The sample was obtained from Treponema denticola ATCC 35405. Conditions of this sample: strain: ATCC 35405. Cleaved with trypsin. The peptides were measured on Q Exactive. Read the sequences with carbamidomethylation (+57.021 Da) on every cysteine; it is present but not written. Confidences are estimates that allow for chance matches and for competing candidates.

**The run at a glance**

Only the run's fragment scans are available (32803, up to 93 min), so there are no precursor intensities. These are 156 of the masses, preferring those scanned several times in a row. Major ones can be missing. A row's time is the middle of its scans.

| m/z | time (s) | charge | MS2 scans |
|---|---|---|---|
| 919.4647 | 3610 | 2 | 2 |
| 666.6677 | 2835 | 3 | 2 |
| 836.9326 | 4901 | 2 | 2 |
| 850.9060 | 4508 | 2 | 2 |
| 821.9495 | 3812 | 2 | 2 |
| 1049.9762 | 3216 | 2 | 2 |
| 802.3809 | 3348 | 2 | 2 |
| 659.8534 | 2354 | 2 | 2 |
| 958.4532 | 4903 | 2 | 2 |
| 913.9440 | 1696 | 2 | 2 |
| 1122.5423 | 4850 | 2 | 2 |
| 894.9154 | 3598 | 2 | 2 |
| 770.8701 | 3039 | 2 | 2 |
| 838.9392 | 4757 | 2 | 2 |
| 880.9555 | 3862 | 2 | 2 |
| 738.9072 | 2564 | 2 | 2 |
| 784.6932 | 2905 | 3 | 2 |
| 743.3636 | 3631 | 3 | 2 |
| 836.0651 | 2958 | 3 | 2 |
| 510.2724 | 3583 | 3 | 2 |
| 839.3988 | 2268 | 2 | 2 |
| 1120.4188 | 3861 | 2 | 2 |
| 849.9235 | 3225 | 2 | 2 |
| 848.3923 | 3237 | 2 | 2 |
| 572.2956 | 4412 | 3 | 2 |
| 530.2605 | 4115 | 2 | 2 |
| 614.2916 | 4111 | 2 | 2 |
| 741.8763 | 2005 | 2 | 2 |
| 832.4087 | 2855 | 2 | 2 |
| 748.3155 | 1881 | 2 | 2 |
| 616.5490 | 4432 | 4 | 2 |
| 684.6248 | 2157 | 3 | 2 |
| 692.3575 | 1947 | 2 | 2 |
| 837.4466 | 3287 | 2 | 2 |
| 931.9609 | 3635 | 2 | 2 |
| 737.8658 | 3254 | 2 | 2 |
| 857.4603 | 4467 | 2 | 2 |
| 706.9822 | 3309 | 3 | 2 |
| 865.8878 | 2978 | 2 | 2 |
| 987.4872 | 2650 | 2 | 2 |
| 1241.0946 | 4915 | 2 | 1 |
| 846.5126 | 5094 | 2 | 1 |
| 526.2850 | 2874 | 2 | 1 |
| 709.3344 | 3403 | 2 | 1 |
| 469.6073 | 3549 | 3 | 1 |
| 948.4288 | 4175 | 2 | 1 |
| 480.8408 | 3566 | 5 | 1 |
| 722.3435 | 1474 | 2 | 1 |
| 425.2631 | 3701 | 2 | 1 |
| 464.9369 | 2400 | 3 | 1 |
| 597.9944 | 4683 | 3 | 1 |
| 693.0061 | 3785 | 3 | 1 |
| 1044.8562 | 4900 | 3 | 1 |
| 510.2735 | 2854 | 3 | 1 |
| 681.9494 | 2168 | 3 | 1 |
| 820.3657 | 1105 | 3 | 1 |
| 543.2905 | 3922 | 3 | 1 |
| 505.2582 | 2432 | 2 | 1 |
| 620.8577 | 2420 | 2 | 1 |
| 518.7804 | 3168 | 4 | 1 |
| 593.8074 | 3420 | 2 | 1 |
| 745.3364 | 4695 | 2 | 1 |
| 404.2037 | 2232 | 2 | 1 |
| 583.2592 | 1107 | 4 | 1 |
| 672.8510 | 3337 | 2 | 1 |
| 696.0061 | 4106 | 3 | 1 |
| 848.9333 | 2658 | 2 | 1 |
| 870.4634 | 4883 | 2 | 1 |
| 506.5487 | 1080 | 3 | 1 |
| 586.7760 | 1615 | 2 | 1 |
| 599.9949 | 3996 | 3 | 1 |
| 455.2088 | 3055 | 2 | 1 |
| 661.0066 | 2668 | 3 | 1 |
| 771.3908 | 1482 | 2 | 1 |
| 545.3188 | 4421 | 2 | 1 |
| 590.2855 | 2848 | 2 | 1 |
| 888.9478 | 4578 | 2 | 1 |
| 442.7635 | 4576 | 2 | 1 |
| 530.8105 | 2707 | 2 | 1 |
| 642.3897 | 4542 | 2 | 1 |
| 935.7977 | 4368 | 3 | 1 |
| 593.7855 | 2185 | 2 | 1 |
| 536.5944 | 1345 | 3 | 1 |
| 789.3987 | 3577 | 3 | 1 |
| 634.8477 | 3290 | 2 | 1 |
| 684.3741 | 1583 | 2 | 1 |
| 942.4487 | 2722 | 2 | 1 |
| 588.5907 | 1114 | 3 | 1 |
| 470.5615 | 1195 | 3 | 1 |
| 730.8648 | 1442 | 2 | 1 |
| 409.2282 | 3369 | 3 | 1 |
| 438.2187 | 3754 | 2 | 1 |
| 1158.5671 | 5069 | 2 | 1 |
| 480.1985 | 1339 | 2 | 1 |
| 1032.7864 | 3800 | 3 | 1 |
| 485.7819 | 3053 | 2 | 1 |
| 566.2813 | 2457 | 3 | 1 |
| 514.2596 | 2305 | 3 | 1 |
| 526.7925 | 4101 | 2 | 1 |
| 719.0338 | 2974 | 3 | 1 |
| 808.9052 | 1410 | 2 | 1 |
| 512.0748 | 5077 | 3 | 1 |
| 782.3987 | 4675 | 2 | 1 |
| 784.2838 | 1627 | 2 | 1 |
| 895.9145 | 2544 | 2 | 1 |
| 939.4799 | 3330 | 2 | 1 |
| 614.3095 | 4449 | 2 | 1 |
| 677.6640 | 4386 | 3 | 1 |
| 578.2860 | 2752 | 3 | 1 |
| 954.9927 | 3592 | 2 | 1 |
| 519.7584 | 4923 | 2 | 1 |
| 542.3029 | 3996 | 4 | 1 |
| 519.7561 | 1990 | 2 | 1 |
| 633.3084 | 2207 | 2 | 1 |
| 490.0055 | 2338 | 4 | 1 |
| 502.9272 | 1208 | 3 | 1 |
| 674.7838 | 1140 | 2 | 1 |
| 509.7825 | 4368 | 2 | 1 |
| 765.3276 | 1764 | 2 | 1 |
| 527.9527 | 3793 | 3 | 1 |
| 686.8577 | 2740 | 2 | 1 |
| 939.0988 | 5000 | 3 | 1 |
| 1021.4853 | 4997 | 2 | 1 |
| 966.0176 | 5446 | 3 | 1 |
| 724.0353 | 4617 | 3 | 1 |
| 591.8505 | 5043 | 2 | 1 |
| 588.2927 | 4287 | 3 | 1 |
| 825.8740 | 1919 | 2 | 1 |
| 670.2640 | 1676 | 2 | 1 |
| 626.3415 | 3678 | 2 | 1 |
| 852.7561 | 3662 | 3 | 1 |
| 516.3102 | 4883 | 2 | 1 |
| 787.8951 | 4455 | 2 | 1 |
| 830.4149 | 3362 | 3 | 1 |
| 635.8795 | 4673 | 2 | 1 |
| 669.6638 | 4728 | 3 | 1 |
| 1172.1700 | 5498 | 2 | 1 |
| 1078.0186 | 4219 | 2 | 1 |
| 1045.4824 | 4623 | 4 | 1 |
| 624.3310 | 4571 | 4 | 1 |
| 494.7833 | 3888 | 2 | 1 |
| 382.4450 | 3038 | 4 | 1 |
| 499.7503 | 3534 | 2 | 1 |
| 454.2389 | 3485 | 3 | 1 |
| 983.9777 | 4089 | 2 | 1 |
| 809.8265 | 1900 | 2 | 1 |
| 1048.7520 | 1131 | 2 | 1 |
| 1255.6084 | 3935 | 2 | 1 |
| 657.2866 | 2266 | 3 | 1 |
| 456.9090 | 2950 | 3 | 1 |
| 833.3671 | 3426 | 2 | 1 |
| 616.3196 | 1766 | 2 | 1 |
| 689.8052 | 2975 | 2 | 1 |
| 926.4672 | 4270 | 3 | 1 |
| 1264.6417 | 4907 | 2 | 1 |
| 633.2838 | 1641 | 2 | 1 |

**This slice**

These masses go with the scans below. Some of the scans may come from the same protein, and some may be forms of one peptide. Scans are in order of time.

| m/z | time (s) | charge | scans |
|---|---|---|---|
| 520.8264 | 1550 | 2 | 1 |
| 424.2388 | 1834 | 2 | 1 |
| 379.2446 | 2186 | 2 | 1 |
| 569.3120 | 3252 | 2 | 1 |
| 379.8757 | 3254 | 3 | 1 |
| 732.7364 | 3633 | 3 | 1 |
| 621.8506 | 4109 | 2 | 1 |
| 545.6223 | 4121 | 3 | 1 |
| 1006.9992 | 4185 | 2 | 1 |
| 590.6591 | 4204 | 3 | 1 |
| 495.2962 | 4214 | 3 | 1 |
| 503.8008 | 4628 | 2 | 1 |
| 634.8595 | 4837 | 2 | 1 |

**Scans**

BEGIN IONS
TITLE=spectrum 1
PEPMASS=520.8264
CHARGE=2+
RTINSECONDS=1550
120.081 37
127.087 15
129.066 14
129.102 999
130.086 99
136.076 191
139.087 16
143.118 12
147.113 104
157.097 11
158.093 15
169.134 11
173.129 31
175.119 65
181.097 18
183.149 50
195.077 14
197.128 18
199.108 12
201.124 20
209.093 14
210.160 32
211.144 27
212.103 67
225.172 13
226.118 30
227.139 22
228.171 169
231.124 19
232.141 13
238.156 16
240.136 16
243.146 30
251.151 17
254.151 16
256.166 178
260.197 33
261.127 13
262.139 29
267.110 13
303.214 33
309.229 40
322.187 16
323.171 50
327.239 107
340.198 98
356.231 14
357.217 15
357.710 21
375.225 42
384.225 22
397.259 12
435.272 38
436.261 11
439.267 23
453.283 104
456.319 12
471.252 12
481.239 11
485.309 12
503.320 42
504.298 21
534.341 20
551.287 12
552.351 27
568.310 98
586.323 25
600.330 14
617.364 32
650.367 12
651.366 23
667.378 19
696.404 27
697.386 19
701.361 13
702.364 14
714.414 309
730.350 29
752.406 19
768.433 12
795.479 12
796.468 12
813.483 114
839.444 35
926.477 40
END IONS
Interpreted peaks:
| m/z | ion |
|---|---|
| 147.113 | y1 |
| 262.139 | y2 |
| 375.225 | y3 |
| 503.320 | y4 |
| 617.364 | y5 |
| 714.414 | y6 |
| 357.710 | y6 2+ |
| 813.483 | y7 |
| 228.171 | b2 |
| 327.239 | b3 |
| 129.102 | y1-H2O |
| 130.086 | y1-NH3 |
| 357.217 | y3-H2O |
| 485.309 | y4-H2O |
| 600.330 | y5-NH3 |
| 696.404 | y6-H2O |
| 697.386 | y6-NH3 |
| 795.479 | y7-H2O |
| 210.160 | b2-H2O |
| 211.144 | b2-NH3 |
| 309.229 | b3-H2O |
| 340.198 | int PNK |
| 356.231 | int NKL |
| 439.267 | int KVPN |
| 453.283 | int PNKL |
| 568.310 | int PNKLD |
Ranking:
#1 VKVPNKLDK, probability 0.99

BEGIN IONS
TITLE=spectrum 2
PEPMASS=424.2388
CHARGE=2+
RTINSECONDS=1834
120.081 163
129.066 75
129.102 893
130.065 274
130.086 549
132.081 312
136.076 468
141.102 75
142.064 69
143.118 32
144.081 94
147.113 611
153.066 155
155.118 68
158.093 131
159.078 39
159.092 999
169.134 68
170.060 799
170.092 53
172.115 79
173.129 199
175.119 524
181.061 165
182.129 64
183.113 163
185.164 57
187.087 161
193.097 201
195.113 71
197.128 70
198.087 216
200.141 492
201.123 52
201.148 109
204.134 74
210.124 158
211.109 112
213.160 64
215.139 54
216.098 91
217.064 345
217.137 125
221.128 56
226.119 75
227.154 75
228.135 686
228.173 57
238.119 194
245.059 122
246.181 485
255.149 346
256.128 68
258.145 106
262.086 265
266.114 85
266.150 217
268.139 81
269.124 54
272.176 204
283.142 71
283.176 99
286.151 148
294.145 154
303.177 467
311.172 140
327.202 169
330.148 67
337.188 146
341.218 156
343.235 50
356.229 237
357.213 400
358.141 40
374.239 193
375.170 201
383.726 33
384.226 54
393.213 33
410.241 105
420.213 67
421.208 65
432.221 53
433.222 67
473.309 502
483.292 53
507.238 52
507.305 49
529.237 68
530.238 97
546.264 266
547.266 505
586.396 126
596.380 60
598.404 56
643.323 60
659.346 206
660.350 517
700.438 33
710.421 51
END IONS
Interpreted peaks:
| m/z | ion |
|---|---|
| 147.113 | y1 |
| 246.181 | y2 |
| 374.239 | y3 |
| 473.309 | y4 |
| 586.396 | y5 |
| 700.438 | y6 |
| 262.086 | b2 |
| 375.170 | b3 |
| 129.102 | y1-H2O |
| 130.086 | y1-NH3 |
| 228.173 | y2-H2O |
| 356.229 | y3-H2O |
| 357.213 | y3-NH3 |
| 198.087 | b2-CH4SO |
| 245.059 | b2-NH3 |
| 311.172 | b3-CH4SO |
| 358.141 | b3-NH3 |
| 410.241 | b4-CH4SO |
Ranking:
#1 M[+15.9949]NIVQVK, probability 0.99

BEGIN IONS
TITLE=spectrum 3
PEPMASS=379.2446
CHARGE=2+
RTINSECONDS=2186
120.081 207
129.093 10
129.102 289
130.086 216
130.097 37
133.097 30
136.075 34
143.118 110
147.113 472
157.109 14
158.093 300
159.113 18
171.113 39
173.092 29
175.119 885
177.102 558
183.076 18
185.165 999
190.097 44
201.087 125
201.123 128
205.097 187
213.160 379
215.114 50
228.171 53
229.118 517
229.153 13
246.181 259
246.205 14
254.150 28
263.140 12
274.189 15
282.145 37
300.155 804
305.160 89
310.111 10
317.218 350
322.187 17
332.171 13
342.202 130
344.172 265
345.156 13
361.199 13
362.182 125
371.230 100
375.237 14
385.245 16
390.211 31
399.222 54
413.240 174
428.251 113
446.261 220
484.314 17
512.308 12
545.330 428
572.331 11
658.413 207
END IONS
Interpreted peaks:
| m/z | ion |
|---|---|
| 147.113 | y1 |
| 246.181 | y2 |
| 317.218 | y3 |
| 446.261 | y4 |
| 545.330 | y5 |
| 658.413 | y6 |
| 213.160 | b2 |
| 512.308 | b5 |
| 129.102 | y1-H2O |
| 130.086 | y1-NH3 |
| 228.171 | y2-H2O |
| 229.153 | y2-NH3 |
| 428.251 | y4-H2O |
| 185.165 | a2 |
| 484.314 | a5 |
| 282.145 | int VEA-H2O |
| 300.155 | int VEA |
| 342.202 | int LVE |
| 399.222 | int VEAV |
| 413.240 | int LVEA |
Ranking:
#1 VLVEAVK, probability 0.99

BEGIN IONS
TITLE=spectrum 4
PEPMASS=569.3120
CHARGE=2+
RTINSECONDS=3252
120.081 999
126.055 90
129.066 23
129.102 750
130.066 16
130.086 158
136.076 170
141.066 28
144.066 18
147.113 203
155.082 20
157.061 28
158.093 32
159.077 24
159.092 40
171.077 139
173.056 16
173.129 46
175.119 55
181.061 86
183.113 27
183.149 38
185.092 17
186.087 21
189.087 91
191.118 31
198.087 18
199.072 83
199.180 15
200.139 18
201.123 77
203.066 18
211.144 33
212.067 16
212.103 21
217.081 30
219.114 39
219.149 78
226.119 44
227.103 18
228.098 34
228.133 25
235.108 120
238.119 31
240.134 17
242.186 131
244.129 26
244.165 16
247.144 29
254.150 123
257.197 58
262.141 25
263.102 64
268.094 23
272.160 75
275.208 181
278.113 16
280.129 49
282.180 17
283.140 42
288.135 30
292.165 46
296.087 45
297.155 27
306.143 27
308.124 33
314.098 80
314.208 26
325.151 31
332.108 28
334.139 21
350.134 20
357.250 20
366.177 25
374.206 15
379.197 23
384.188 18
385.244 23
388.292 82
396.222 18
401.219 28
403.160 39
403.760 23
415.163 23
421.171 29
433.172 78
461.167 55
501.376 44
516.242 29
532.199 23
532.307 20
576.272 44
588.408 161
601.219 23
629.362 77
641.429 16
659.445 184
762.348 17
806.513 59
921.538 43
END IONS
Interpreted peaks:
| m/z | ion |
|---|---|
| 147.113 | y1 |
| 275.208 | y2 |
| 388.292 | y3 |
| 501.376 | y4 |
| 588.408 | y5 |
| 659.445 | y6 |
| 806.513 | y7 |
| 403.760 | y7 2+ |
| 921.538 | y8 |
| 217.081 | b2 |
| 332.108 | b3 |
| 129.102 | y1-H2O |
| 130.086 | y1-NH3 |
| 257.197 | y2-H2O |
| 641.429 | y6-H2O |
| 199.072 | b2-H2O |
| 314.098 | b3-H2O |
| 461.167 | b4-H2O |
| 532.199 | b5-H2O |
| 189.087 | a2 |
| 254.150 | int ASL-H2O |
| 272.160 | int ASL |
| 288.135 | int FAS-H2O |
| 306.143 | int FAS |
| 314.208 | int SLL |
| 334.139 | int DFA |
| 350.134 | int SDF |
| 385.244 | int ASLL |
| 421.171 | int SDFA |
| 120.081 | imm F |
Ranking:
#1 ESDFASLLKK, probability 0.99

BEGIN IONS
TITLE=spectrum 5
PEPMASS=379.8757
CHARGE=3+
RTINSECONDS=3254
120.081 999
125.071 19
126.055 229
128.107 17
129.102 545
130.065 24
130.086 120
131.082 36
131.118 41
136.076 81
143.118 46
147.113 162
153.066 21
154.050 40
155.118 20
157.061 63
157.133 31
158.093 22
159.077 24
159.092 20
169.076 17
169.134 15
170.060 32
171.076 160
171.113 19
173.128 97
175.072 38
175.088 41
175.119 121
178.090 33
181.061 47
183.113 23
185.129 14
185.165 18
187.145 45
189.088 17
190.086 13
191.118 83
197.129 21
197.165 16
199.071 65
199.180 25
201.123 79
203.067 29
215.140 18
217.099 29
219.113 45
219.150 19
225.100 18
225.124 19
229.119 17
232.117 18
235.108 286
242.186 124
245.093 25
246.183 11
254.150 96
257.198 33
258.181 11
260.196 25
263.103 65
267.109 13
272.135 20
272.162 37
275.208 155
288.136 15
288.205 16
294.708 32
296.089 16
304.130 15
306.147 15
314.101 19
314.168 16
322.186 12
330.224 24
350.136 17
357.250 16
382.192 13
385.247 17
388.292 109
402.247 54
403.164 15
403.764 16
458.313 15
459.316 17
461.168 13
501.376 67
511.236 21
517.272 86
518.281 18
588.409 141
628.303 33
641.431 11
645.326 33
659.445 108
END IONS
The same neutral mass as scan 4, in a different charge state and at about the same time. Shared peaks include scan 4's y1, y2, y3, y4, y5, y6 and y7 2+.
Interpreted peaks:
| m/z | ion |
|---|---|
| 147.113 | y1 |
| 275.208 | y2 |
| 388.292 | y3 |
| 501.376 | y4 |
| 588.409 | y5 |
| 294.708 | y5 2+ |
| 659.445 | y6 |
| 330.224 | y6 2+ |
| 403.764 | y7 2+ |
| 129.102 | y1-H2O |
| 130.086 | y1-NH3 |
| 257.198 | y2-H2O |
| 258.181 | y2-NH3 |
| 641.431 | y6-H2O |
| 199.071 | b2-H2O |
| 314.101 | b3-H2O |
| 461.168 | b4-H2O |
| 189.088 | a2 |
| 254.150 | int ASL-H2O |
| 272.162 | int ASL |
| 288.136 | int FAS-H2O |
| 306.147 | int FAS |
| 350.136 | int SDF |
| 385.247 | int ASLL |
| 120.081 | imm F |
Ranking:
#1 ESDFASLLKK, probability 0.99

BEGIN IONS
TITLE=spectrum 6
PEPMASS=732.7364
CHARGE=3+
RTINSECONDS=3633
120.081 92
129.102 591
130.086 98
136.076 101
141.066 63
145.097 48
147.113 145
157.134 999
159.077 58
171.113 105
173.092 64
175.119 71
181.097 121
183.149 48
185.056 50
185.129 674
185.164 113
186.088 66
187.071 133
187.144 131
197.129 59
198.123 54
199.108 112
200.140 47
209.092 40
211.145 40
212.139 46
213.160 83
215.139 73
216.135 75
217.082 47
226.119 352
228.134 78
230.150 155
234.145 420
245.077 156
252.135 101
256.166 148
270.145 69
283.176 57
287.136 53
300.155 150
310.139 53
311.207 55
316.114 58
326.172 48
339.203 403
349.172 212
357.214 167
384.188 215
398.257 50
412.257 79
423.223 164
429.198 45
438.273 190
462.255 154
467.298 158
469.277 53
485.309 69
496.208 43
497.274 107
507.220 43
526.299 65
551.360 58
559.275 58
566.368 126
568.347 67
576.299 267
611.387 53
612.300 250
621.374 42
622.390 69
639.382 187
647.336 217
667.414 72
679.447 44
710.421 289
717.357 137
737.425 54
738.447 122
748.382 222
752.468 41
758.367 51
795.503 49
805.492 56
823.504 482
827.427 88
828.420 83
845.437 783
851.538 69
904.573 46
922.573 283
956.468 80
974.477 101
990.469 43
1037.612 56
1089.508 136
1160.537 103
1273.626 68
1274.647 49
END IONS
Interpreted peaks:
| m/z | ion |
|---|---|
| 147.113 | y1 |
| 234.145 | y2 |
| 349.172 | y3 |
| 462.255 | y4 |
| 576.299 | y5 |
| 647.336 | y6 |
| 748.382 | y7 |
| 845.437 | y8 |
| 423.223 | y8 2+ |
| 974.477 | y9 |
| 1089.508 | y10 |
| 1160.537 | y11 |
| 1273.626 | y12 |
| 185.129 | b2 |
| 256.166 | b3 |
| 357.214 | b4 |
| 485.309 | b5 |
| 710.421 | b7 |
| 823.504 | b8 |
| 412.257 | b8 2+ |
| 922.573 | b9 |
| 129.102 | y1-H2O |
| 130.086 | y1-NH3 |
| 216.135 | y2-H2O |
| 559.275 | y5-NH3 |
| 827.427 | y8-H2O |
| 956.468 | y9-H2O |
| 339.203 | b4-H2O |
| 467.298 | b5-H2O |
| 805.492 | b8-H2O |
| 157.134 | a2 |
| 145.097 | int AT-CO |
| 159.077 | int AD-CO |
| 171.113 | int PT-CO |
| 173.092 | int AT |
| 181.097 | int PT-H2O |
| 185.164 | int IV-CO |
| 186.088 | int AN |
| 187.071 | int AD |
| 198.123 | int PQ-CO |
| 199.108 | int PT |
| 200.140 | int NL-CO |
| 212.139 | int TK-H2O |
| 213.160 | int IV |
| 217.082 | int DE-CO |
| 226.119 | int PQ |
| 228.134 | int NL |
| 230.150 | int TK |
| 245.077 | int DE |
| 252.135 | int PTA-H2O |
| 270.145 | int PTA |
| 287.136 | int TAN |
| 300.155 | int LAD |
| 316.114 | int ADE |
| 384.188 | int PTAN |
| 429.198 | int LADE |
| 438.273 | int PQIV |
| 497.274 | int PTANL |
| 551.360 | int PQIVL |
| 612.300 | int PTANLD |
| 622.390 | int PQIVLA |
Ranking:
#1 ALATKPQIVLADEPTANLDSK at M+1, probability 0.99

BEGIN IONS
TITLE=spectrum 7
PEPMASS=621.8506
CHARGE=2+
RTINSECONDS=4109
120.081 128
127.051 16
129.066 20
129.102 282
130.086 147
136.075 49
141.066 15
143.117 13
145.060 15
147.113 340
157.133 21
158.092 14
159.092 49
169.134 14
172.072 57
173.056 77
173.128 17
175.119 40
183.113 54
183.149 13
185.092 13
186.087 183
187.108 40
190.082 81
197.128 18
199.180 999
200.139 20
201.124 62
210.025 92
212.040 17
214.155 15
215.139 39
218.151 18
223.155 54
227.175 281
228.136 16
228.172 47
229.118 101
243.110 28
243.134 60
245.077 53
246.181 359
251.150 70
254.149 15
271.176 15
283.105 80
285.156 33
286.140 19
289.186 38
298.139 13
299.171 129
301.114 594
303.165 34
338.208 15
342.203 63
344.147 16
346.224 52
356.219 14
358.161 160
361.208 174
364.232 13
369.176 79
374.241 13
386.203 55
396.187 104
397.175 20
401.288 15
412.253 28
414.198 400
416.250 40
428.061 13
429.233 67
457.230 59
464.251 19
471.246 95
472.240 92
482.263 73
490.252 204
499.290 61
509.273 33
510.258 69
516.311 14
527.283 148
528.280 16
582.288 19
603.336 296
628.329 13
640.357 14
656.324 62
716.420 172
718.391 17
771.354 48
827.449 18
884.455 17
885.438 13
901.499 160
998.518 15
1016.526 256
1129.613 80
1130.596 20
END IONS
Interpreted peaks:
| m/z | ion |
|---|---|
| 147.113 | y1 |
| 246.181 | y2 |
| 361.208 | y3 |
| 490.252 | y4 |
| 603.336 | y5 |
| 716.420 | y6 |
| 901.499 | y8 |
| 1016.526 | y9 |
| 1129.613 | y10 |
| 227.175 | b2 |
| 342.203 | b3 |
| 527.283 | b5 |
| 129.102 | y1-H2O |
| 130.086 | y1-NH3 |
| 228.172 | y2-H2O |
| 472.240 | y4-H2O |
| 827.449 | y7-NH3 |
| 998.518 | y9-H2O |
| 509.273 | b5-H2O |
| 510.258 | b5-NH3 |
| 199.180 | a2 |
| 499.290 | a5 |
| 145.060 | int DG-CO |
| 158.092 | int GQ-CO |
| 173.056 | int DG |
| 186.087 | int GQ |
| 201.124 | int LD-CO |
| 215.139 | int LE-CO |
| 229.118 | int LD |
| 243.134 | int LE |
| 245.077 | int ED |
| 286.140 | int LDG |
| 299.171 | int GQI |
| 301.114 | int DGQ |
| 338.208 | int ILE-H2O |
| 344.147 | int EDV |
| 356.219 | int ILE |
| 358.161 | int LED |
| 412.253 | int GQIL |
| 414.198 | int LDGQ |
| 457.230 | int LEDV |
| 471.246 | int ILED |
Ranking:
#1 ILDGQILEDVK, probability 0.99

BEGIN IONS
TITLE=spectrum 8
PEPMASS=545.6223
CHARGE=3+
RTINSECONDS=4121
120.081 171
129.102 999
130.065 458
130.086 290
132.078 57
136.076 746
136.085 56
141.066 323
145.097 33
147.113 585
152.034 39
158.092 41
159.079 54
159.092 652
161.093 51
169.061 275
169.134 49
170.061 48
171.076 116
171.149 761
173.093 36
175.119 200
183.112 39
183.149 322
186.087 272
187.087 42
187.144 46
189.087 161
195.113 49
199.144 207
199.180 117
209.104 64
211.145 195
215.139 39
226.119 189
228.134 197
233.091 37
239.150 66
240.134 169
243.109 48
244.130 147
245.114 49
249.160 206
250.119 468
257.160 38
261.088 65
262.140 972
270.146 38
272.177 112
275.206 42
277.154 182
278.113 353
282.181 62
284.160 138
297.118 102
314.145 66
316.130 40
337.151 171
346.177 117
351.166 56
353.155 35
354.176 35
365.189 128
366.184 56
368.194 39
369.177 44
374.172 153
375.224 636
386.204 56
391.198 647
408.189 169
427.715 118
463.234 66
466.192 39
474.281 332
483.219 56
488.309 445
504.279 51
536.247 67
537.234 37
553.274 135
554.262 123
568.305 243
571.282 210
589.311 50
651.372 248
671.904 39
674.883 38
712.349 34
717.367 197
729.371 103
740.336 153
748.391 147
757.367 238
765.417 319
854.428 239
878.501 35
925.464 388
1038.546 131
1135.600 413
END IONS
Interpreted peaks:
| m/z | ion |
|---|---|
| 147.113 | y1 |
| 262.140 | y2 |
| 375.224 | y3 |
| 488.309 | y4 |
| 651.372 | y5 |
| 765.417 | y6 |
| 878.501 | y7 |
| 186.087 | b2 |
| 314.145 | b3 |
| 571.282 | b5 |
| 757.367 | b6 |
| 129.102 | y1-H2O |
| 130.086 | y1-NH3 |
| 244.130 | y2-H2O |
| 245.114 | y2-NH3 |
| 748.391 | y6-NH3 |
| 169.061 | b2-NH3 |
| 297.118 | b3-NH3 |
| 553.274 | b5-H2O |
| 554.262 | b5-NH3 |
| 740.336 | b6-NH3 |
| 158.092 | a2 |
| 729.371 | a6 |
| 368.194 | int QKE-H2O |
| 386.204 | int QKE |
| 391.198 | int INY |
| 504.279 | int INYL |
| 136.076 | imm Y |
| 159.092 | imm W |
Ranking:
#1 ANQKEWINYLIDK, probability 0.99

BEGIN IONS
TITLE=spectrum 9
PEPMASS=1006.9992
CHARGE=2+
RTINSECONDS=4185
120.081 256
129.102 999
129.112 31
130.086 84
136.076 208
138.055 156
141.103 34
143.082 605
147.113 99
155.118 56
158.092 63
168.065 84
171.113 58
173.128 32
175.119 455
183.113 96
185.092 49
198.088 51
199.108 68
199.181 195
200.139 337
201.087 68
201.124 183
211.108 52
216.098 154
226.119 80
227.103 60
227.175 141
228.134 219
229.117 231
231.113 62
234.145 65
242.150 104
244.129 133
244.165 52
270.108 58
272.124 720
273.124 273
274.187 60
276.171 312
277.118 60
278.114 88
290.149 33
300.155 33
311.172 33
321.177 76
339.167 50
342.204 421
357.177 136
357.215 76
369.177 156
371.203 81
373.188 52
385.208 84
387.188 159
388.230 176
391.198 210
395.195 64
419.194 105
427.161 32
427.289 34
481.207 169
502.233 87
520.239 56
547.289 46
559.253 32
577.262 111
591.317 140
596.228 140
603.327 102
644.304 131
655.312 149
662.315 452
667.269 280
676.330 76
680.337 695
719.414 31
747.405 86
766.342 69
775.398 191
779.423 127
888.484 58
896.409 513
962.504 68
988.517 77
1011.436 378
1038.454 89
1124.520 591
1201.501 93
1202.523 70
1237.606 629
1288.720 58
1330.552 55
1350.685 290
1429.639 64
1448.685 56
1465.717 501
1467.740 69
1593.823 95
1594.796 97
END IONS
Interpreted peaks: no assignments
Ranking: no peptide assigned

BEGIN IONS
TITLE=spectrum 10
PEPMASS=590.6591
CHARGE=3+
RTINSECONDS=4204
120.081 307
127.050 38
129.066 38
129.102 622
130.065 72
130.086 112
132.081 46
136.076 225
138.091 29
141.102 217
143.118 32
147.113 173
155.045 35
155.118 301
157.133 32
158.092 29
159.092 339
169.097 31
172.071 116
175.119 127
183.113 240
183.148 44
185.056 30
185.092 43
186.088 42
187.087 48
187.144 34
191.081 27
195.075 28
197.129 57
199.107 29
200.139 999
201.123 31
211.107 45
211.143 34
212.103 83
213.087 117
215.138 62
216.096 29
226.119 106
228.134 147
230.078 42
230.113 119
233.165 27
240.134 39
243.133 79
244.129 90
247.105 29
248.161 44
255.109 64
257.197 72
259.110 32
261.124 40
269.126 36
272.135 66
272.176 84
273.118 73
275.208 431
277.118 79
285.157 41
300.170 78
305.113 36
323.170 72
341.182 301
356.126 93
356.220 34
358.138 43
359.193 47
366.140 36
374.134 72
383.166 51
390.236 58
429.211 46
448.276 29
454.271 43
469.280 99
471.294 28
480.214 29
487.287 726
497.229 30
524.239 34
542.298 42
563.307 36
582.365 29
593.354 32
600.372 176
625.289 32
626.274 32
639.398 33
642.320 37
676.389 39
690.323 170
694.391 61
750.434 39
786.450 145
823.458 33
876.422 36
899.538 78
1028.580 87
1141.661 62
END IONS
Interpreted peaks:
| m/z | ion |
|---|---|
| 147.113 | y1 |
| 275.208 | y2 |
| 390.236 | y3 |
| 487.287 | y4 |
| 600.372 | y5 |
| 786.450 | y6 |
| 899.538 | y7 |
| 1028.580 | y8 |
| 1141.661 | y9 |
| 228.134 | b2 |
| 285.157 | b3 |
| 129.102 | y1-H2O |
| 130.086 | y1-NH3 |
| 257.197 | y2-H2O |
| 469.280 | y4-H2O |
| 582.365 | y5-H2O |
| 211.107 | b2-NH3 |
| 200.139 | a2 |
| 255.109 | int GNT-H2O |
| 273.118 | int GNT |
| 341.182 | int PDK |
| 356.220 | int LEI |
| 429.211 | int EIW |
| 542.298 | int LEIW |
| 159.092 | imm W |
Ranking:
#1 NIGNTQLEIWLPDKK at M+1, probability 0.99

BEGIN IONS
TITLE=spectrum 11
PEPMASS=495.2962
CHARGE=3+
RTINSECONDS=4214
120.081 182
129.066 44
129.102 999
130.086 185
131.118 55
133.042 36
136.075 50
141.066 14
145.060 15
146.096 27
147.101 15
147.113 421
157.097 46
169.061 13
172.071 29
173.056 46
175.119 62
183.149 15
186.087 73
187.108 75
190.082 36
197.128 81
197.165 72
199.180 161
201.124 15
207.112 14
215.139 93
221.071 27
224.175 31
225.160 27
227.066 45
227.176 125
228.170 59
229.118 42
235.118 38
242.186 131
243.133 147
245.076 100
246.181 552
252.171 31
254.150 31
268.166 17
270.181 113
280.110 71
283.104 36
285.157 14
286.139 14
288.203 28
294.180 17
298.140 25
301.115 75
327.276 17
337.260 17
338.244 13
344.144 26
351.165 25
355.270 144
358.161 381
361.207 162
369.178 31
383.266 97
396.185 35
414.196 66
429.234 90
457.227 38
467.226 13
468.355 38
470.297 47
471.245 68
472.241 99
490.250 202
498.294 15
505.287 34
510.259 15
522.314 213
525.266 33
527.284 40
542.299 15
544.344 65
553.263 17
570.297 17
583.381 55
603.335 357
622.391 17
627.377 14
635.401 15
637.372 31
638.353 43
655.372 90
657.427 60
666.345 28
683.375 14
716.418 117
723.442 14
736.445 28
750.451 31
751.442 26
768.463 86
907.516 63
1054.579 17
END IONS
Relative to scan 7, this peptide measures about 241.18 Da heavier. Recurring here: that scan's y1, y2, y3, y4, y5 and y6. Shifted by that mass: scan 7's b2 to 468.355 (b4 here), b3 to 583.381 (b5 here), b5 to 768.463 (b7 here).
Interpreted peaks:
| m/z | ion |
|---|---|
| 147.113 | y1 |
| 246.181 | y2 |
| 361.207 | y3 |
| 490.250 | y4 |
| 603.335 | y5 |
| 716.418 | y6 |
| 242.186 | b2 |
| 355.270 | b3 |
| 468.355 | b4 |
| 583.381 | b5 |
| 768.463 | b7 |
| 129.102 | y1-H2O |
| 130.086 | y1-NH3 |
| 228.170 | y2-H2O |
| 472.241 | y4-H2O |
| 224.175 | b2-H2O |
| 225.160 | b2-NH3 |
| 337.260 | b3-H2O |
| 338.244 | b3-NH3 |
| 622.391 | b6-H2O |
| 750.451 | b7-H2O |
| 751.442 | b7-NH3 |
| 327.276 | a3 |
| 286.139 | int LDG |
| 301.115 | int DGQ |
| 344.144 | int EDV |
| 358.161 | int LED |
| 414.196 | int LDGQ |
| 457.227 | int LEDV |
| 470.297 | int KILD |
| 471.245 | int ILED |
Ranking:
#1 IKILDGQILEDVK, probability 0.99

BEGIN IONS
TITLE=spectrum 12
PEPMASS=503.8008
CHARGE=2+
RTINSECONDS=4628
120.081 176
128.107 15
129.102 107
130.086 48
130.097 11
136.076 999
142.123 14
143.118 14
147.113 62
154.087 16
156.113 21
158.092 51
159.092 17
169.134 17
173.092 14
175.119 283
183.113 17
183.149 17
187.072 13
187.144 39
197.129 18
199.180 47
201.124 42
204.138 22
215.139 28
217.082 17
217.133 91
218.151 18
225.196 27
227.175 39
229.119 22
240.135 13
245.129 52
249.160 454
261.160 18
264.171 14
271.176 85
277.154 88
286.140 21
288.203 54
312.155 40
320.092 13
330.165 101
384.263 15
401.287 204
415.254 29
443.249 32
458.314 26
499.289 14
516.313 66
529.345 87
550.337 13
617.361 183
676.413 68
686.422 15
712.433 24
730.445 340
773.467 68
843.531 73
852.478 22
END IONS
Interpreted peaks:
| m/z | ion |
|---|---|
| 175.119 | y1 |
| 288.203 | y2 |
| 401.287 | y3 |
| 516.313 | y4 |
| 617.361 | y5 |
| 730.445 | y6 |
| 843.531 | y7 |
| 277.154 | b2 |
| 158.092 | y1-NH3 |
| 271.176 | y2-NH3 |
| 384.263 | y3-NH3 |
| 499.289 | y4-NH3 |
| 712.433 | y6-H2O |
| 249.160 | a2 |
| 187.144 | int LT-CO |
| 197.129 | int LT-H2O |
| 199.180 | int LL-CO |
| 201.124 | int DI-CO |
| 215.139 | int LT |
| 217.082 | int TD |
| 227.175 | int LL |
| 229.119 | int DI |
| 312.155 | int LTD-H2O |
| 330.165 | int LTD |
| 443.249 | int LLTD |
| 136.076 | imm Y |
Ranking:
#1 YLLTDILR, probability 0.99

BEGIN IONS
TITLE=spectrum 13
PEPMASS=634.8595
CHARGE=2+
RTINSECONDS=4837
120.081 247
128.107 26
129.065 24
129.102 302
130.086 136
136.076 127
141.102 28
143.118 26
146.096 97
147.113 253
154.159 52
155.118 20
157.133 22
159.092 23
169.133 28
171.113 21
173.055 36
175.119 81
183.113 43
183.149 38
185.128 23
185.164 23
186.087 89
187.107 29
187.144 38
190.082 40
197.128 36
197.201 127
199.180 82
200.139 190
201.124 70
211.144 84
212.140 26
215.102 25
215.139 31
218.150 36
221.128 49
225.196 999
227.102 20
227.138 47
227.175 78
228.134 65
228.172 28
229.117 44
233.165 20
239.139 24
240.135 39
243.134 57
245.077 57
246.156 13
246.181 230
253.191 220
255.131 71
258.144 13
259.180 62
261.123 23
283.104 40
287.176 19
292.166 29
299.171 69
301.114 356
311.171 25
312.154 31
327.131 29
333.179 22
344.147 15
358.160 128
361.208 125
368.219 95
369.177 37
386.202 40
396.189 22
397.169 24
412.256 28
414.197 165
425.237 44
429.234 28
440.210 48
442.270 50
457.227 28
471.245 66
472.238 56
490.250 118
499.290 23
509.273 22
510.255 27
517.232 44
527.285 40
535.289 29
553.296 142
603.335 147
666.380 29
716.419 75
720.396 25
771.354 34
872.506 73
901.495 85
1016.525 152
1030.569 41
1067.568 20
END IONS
Relative to scan 7, the neutral mass is about 26.02 Da heavier. The peaks in common include that scan's y1, y2, y3, y4, y5, y6, y8 and y9. Moved by the same mass: that scan's b2 to 253.191, b3 to 368.219, b5 to 553.296.
Interpreted peaks:
| m/z | ion |
|---|---|
| 147.113 | y1 |
| 246.181 | y2 |
| 361.208 | y3 |
| 490.250 | y4 |
| 603.335 | y5 |
| 716.419 | y6 |
| 901.495 | y8 |
| 1016.525 | y9 |
| 253.191 | b2 |
| 368.219 | b3 |
| 425.237 | b4 |
| 553.296 | b5 |
| 666.380 | b6 |
| 129.102 | y1-H2O |
| 130.086 | y1-NH3 |
| 228.172 | y2-H2O |
| 472.238 | y4-H2O |
| 535.289 | b5-H2O |
| 225.196 | a2 |
| 299.171 | int GQI |
| 301.114 | int DGQ |
| 344.147 | int EDV |
| 358.160 | int LED |
| 412.256 | int GQIL |
| 414.197 | int LDGQ |
| 457.227 | int LEDV |
| 471.245 | int ILED |
Ranking:
#1 [+26.0157]-ILDGQILEDVK, probability 0.90

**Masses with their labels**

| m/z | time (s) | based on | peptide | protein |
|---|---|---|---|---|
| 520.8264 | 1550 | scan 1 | VKVPNKLDK | ABC transporter, ATP-binding protein (Q73LL0) |
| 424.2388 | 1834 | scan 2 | M[+15.9949]NIVQVK | ABC transporter, ATP-binding protein (Q73LL0) |
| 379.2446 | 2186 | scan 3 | VLVEAVK | ABC transporter, ATP-binding protein (Q73LL0) |
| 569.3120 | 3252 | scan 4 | ESDFASLLKK | ABC transporter, ATP-binding protein (Q73LL0) |
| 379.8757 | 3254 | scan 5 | ESDFASLLKK | ABC transporter, ATP-binding protein (Q73LL0) |
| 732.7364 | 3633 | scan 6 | ALATKPQIVLADEPTANLDSK at M+1 | ABC transporter, ATP-binding protein (Q73LL0) |
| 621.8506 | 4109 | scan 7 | ILDGQILEDVK | ABC transporter, ATP-binding protein (Q73LL0) |
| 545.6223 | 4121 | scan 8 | ANQKEWINYLIDK | ABC transporter, ATP-binding protein (Q73LL0) |
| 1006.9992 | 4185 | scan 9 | unassigned | - |
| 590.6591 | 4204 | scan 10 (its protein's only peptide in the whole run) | NIGNTQLEIWLPDKK at M+1 | Lipoprotein (Q73M07) (rests on one peptide) |
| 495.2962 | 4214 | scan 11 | IKILDGQILEDVK | ABC transporter, ATP-binding protein (Q73LL0) |
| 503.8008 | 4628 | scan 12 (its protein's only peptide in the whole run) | YLLTDILR | Glycosyl hydrolase, family 3 (Q73RR1) (rests on one peptide) |
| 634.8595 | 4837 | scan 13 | [+26.0157]-ILDGQILEDVK | ABC transporter, ATP-binding protein (Q73LL0) |

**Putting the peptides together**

- Scans 1, 2, 3, 4, 5, 6, 7, 8, 11 and 13: 8 peptides of ABC transporter, ATP-binding protein (TDE_1852, Q73LL0). These scans cover residues 1-7, 18-24, 74-83, 88-96, 139-151, 178-198 and 235-247 of its 250 residues.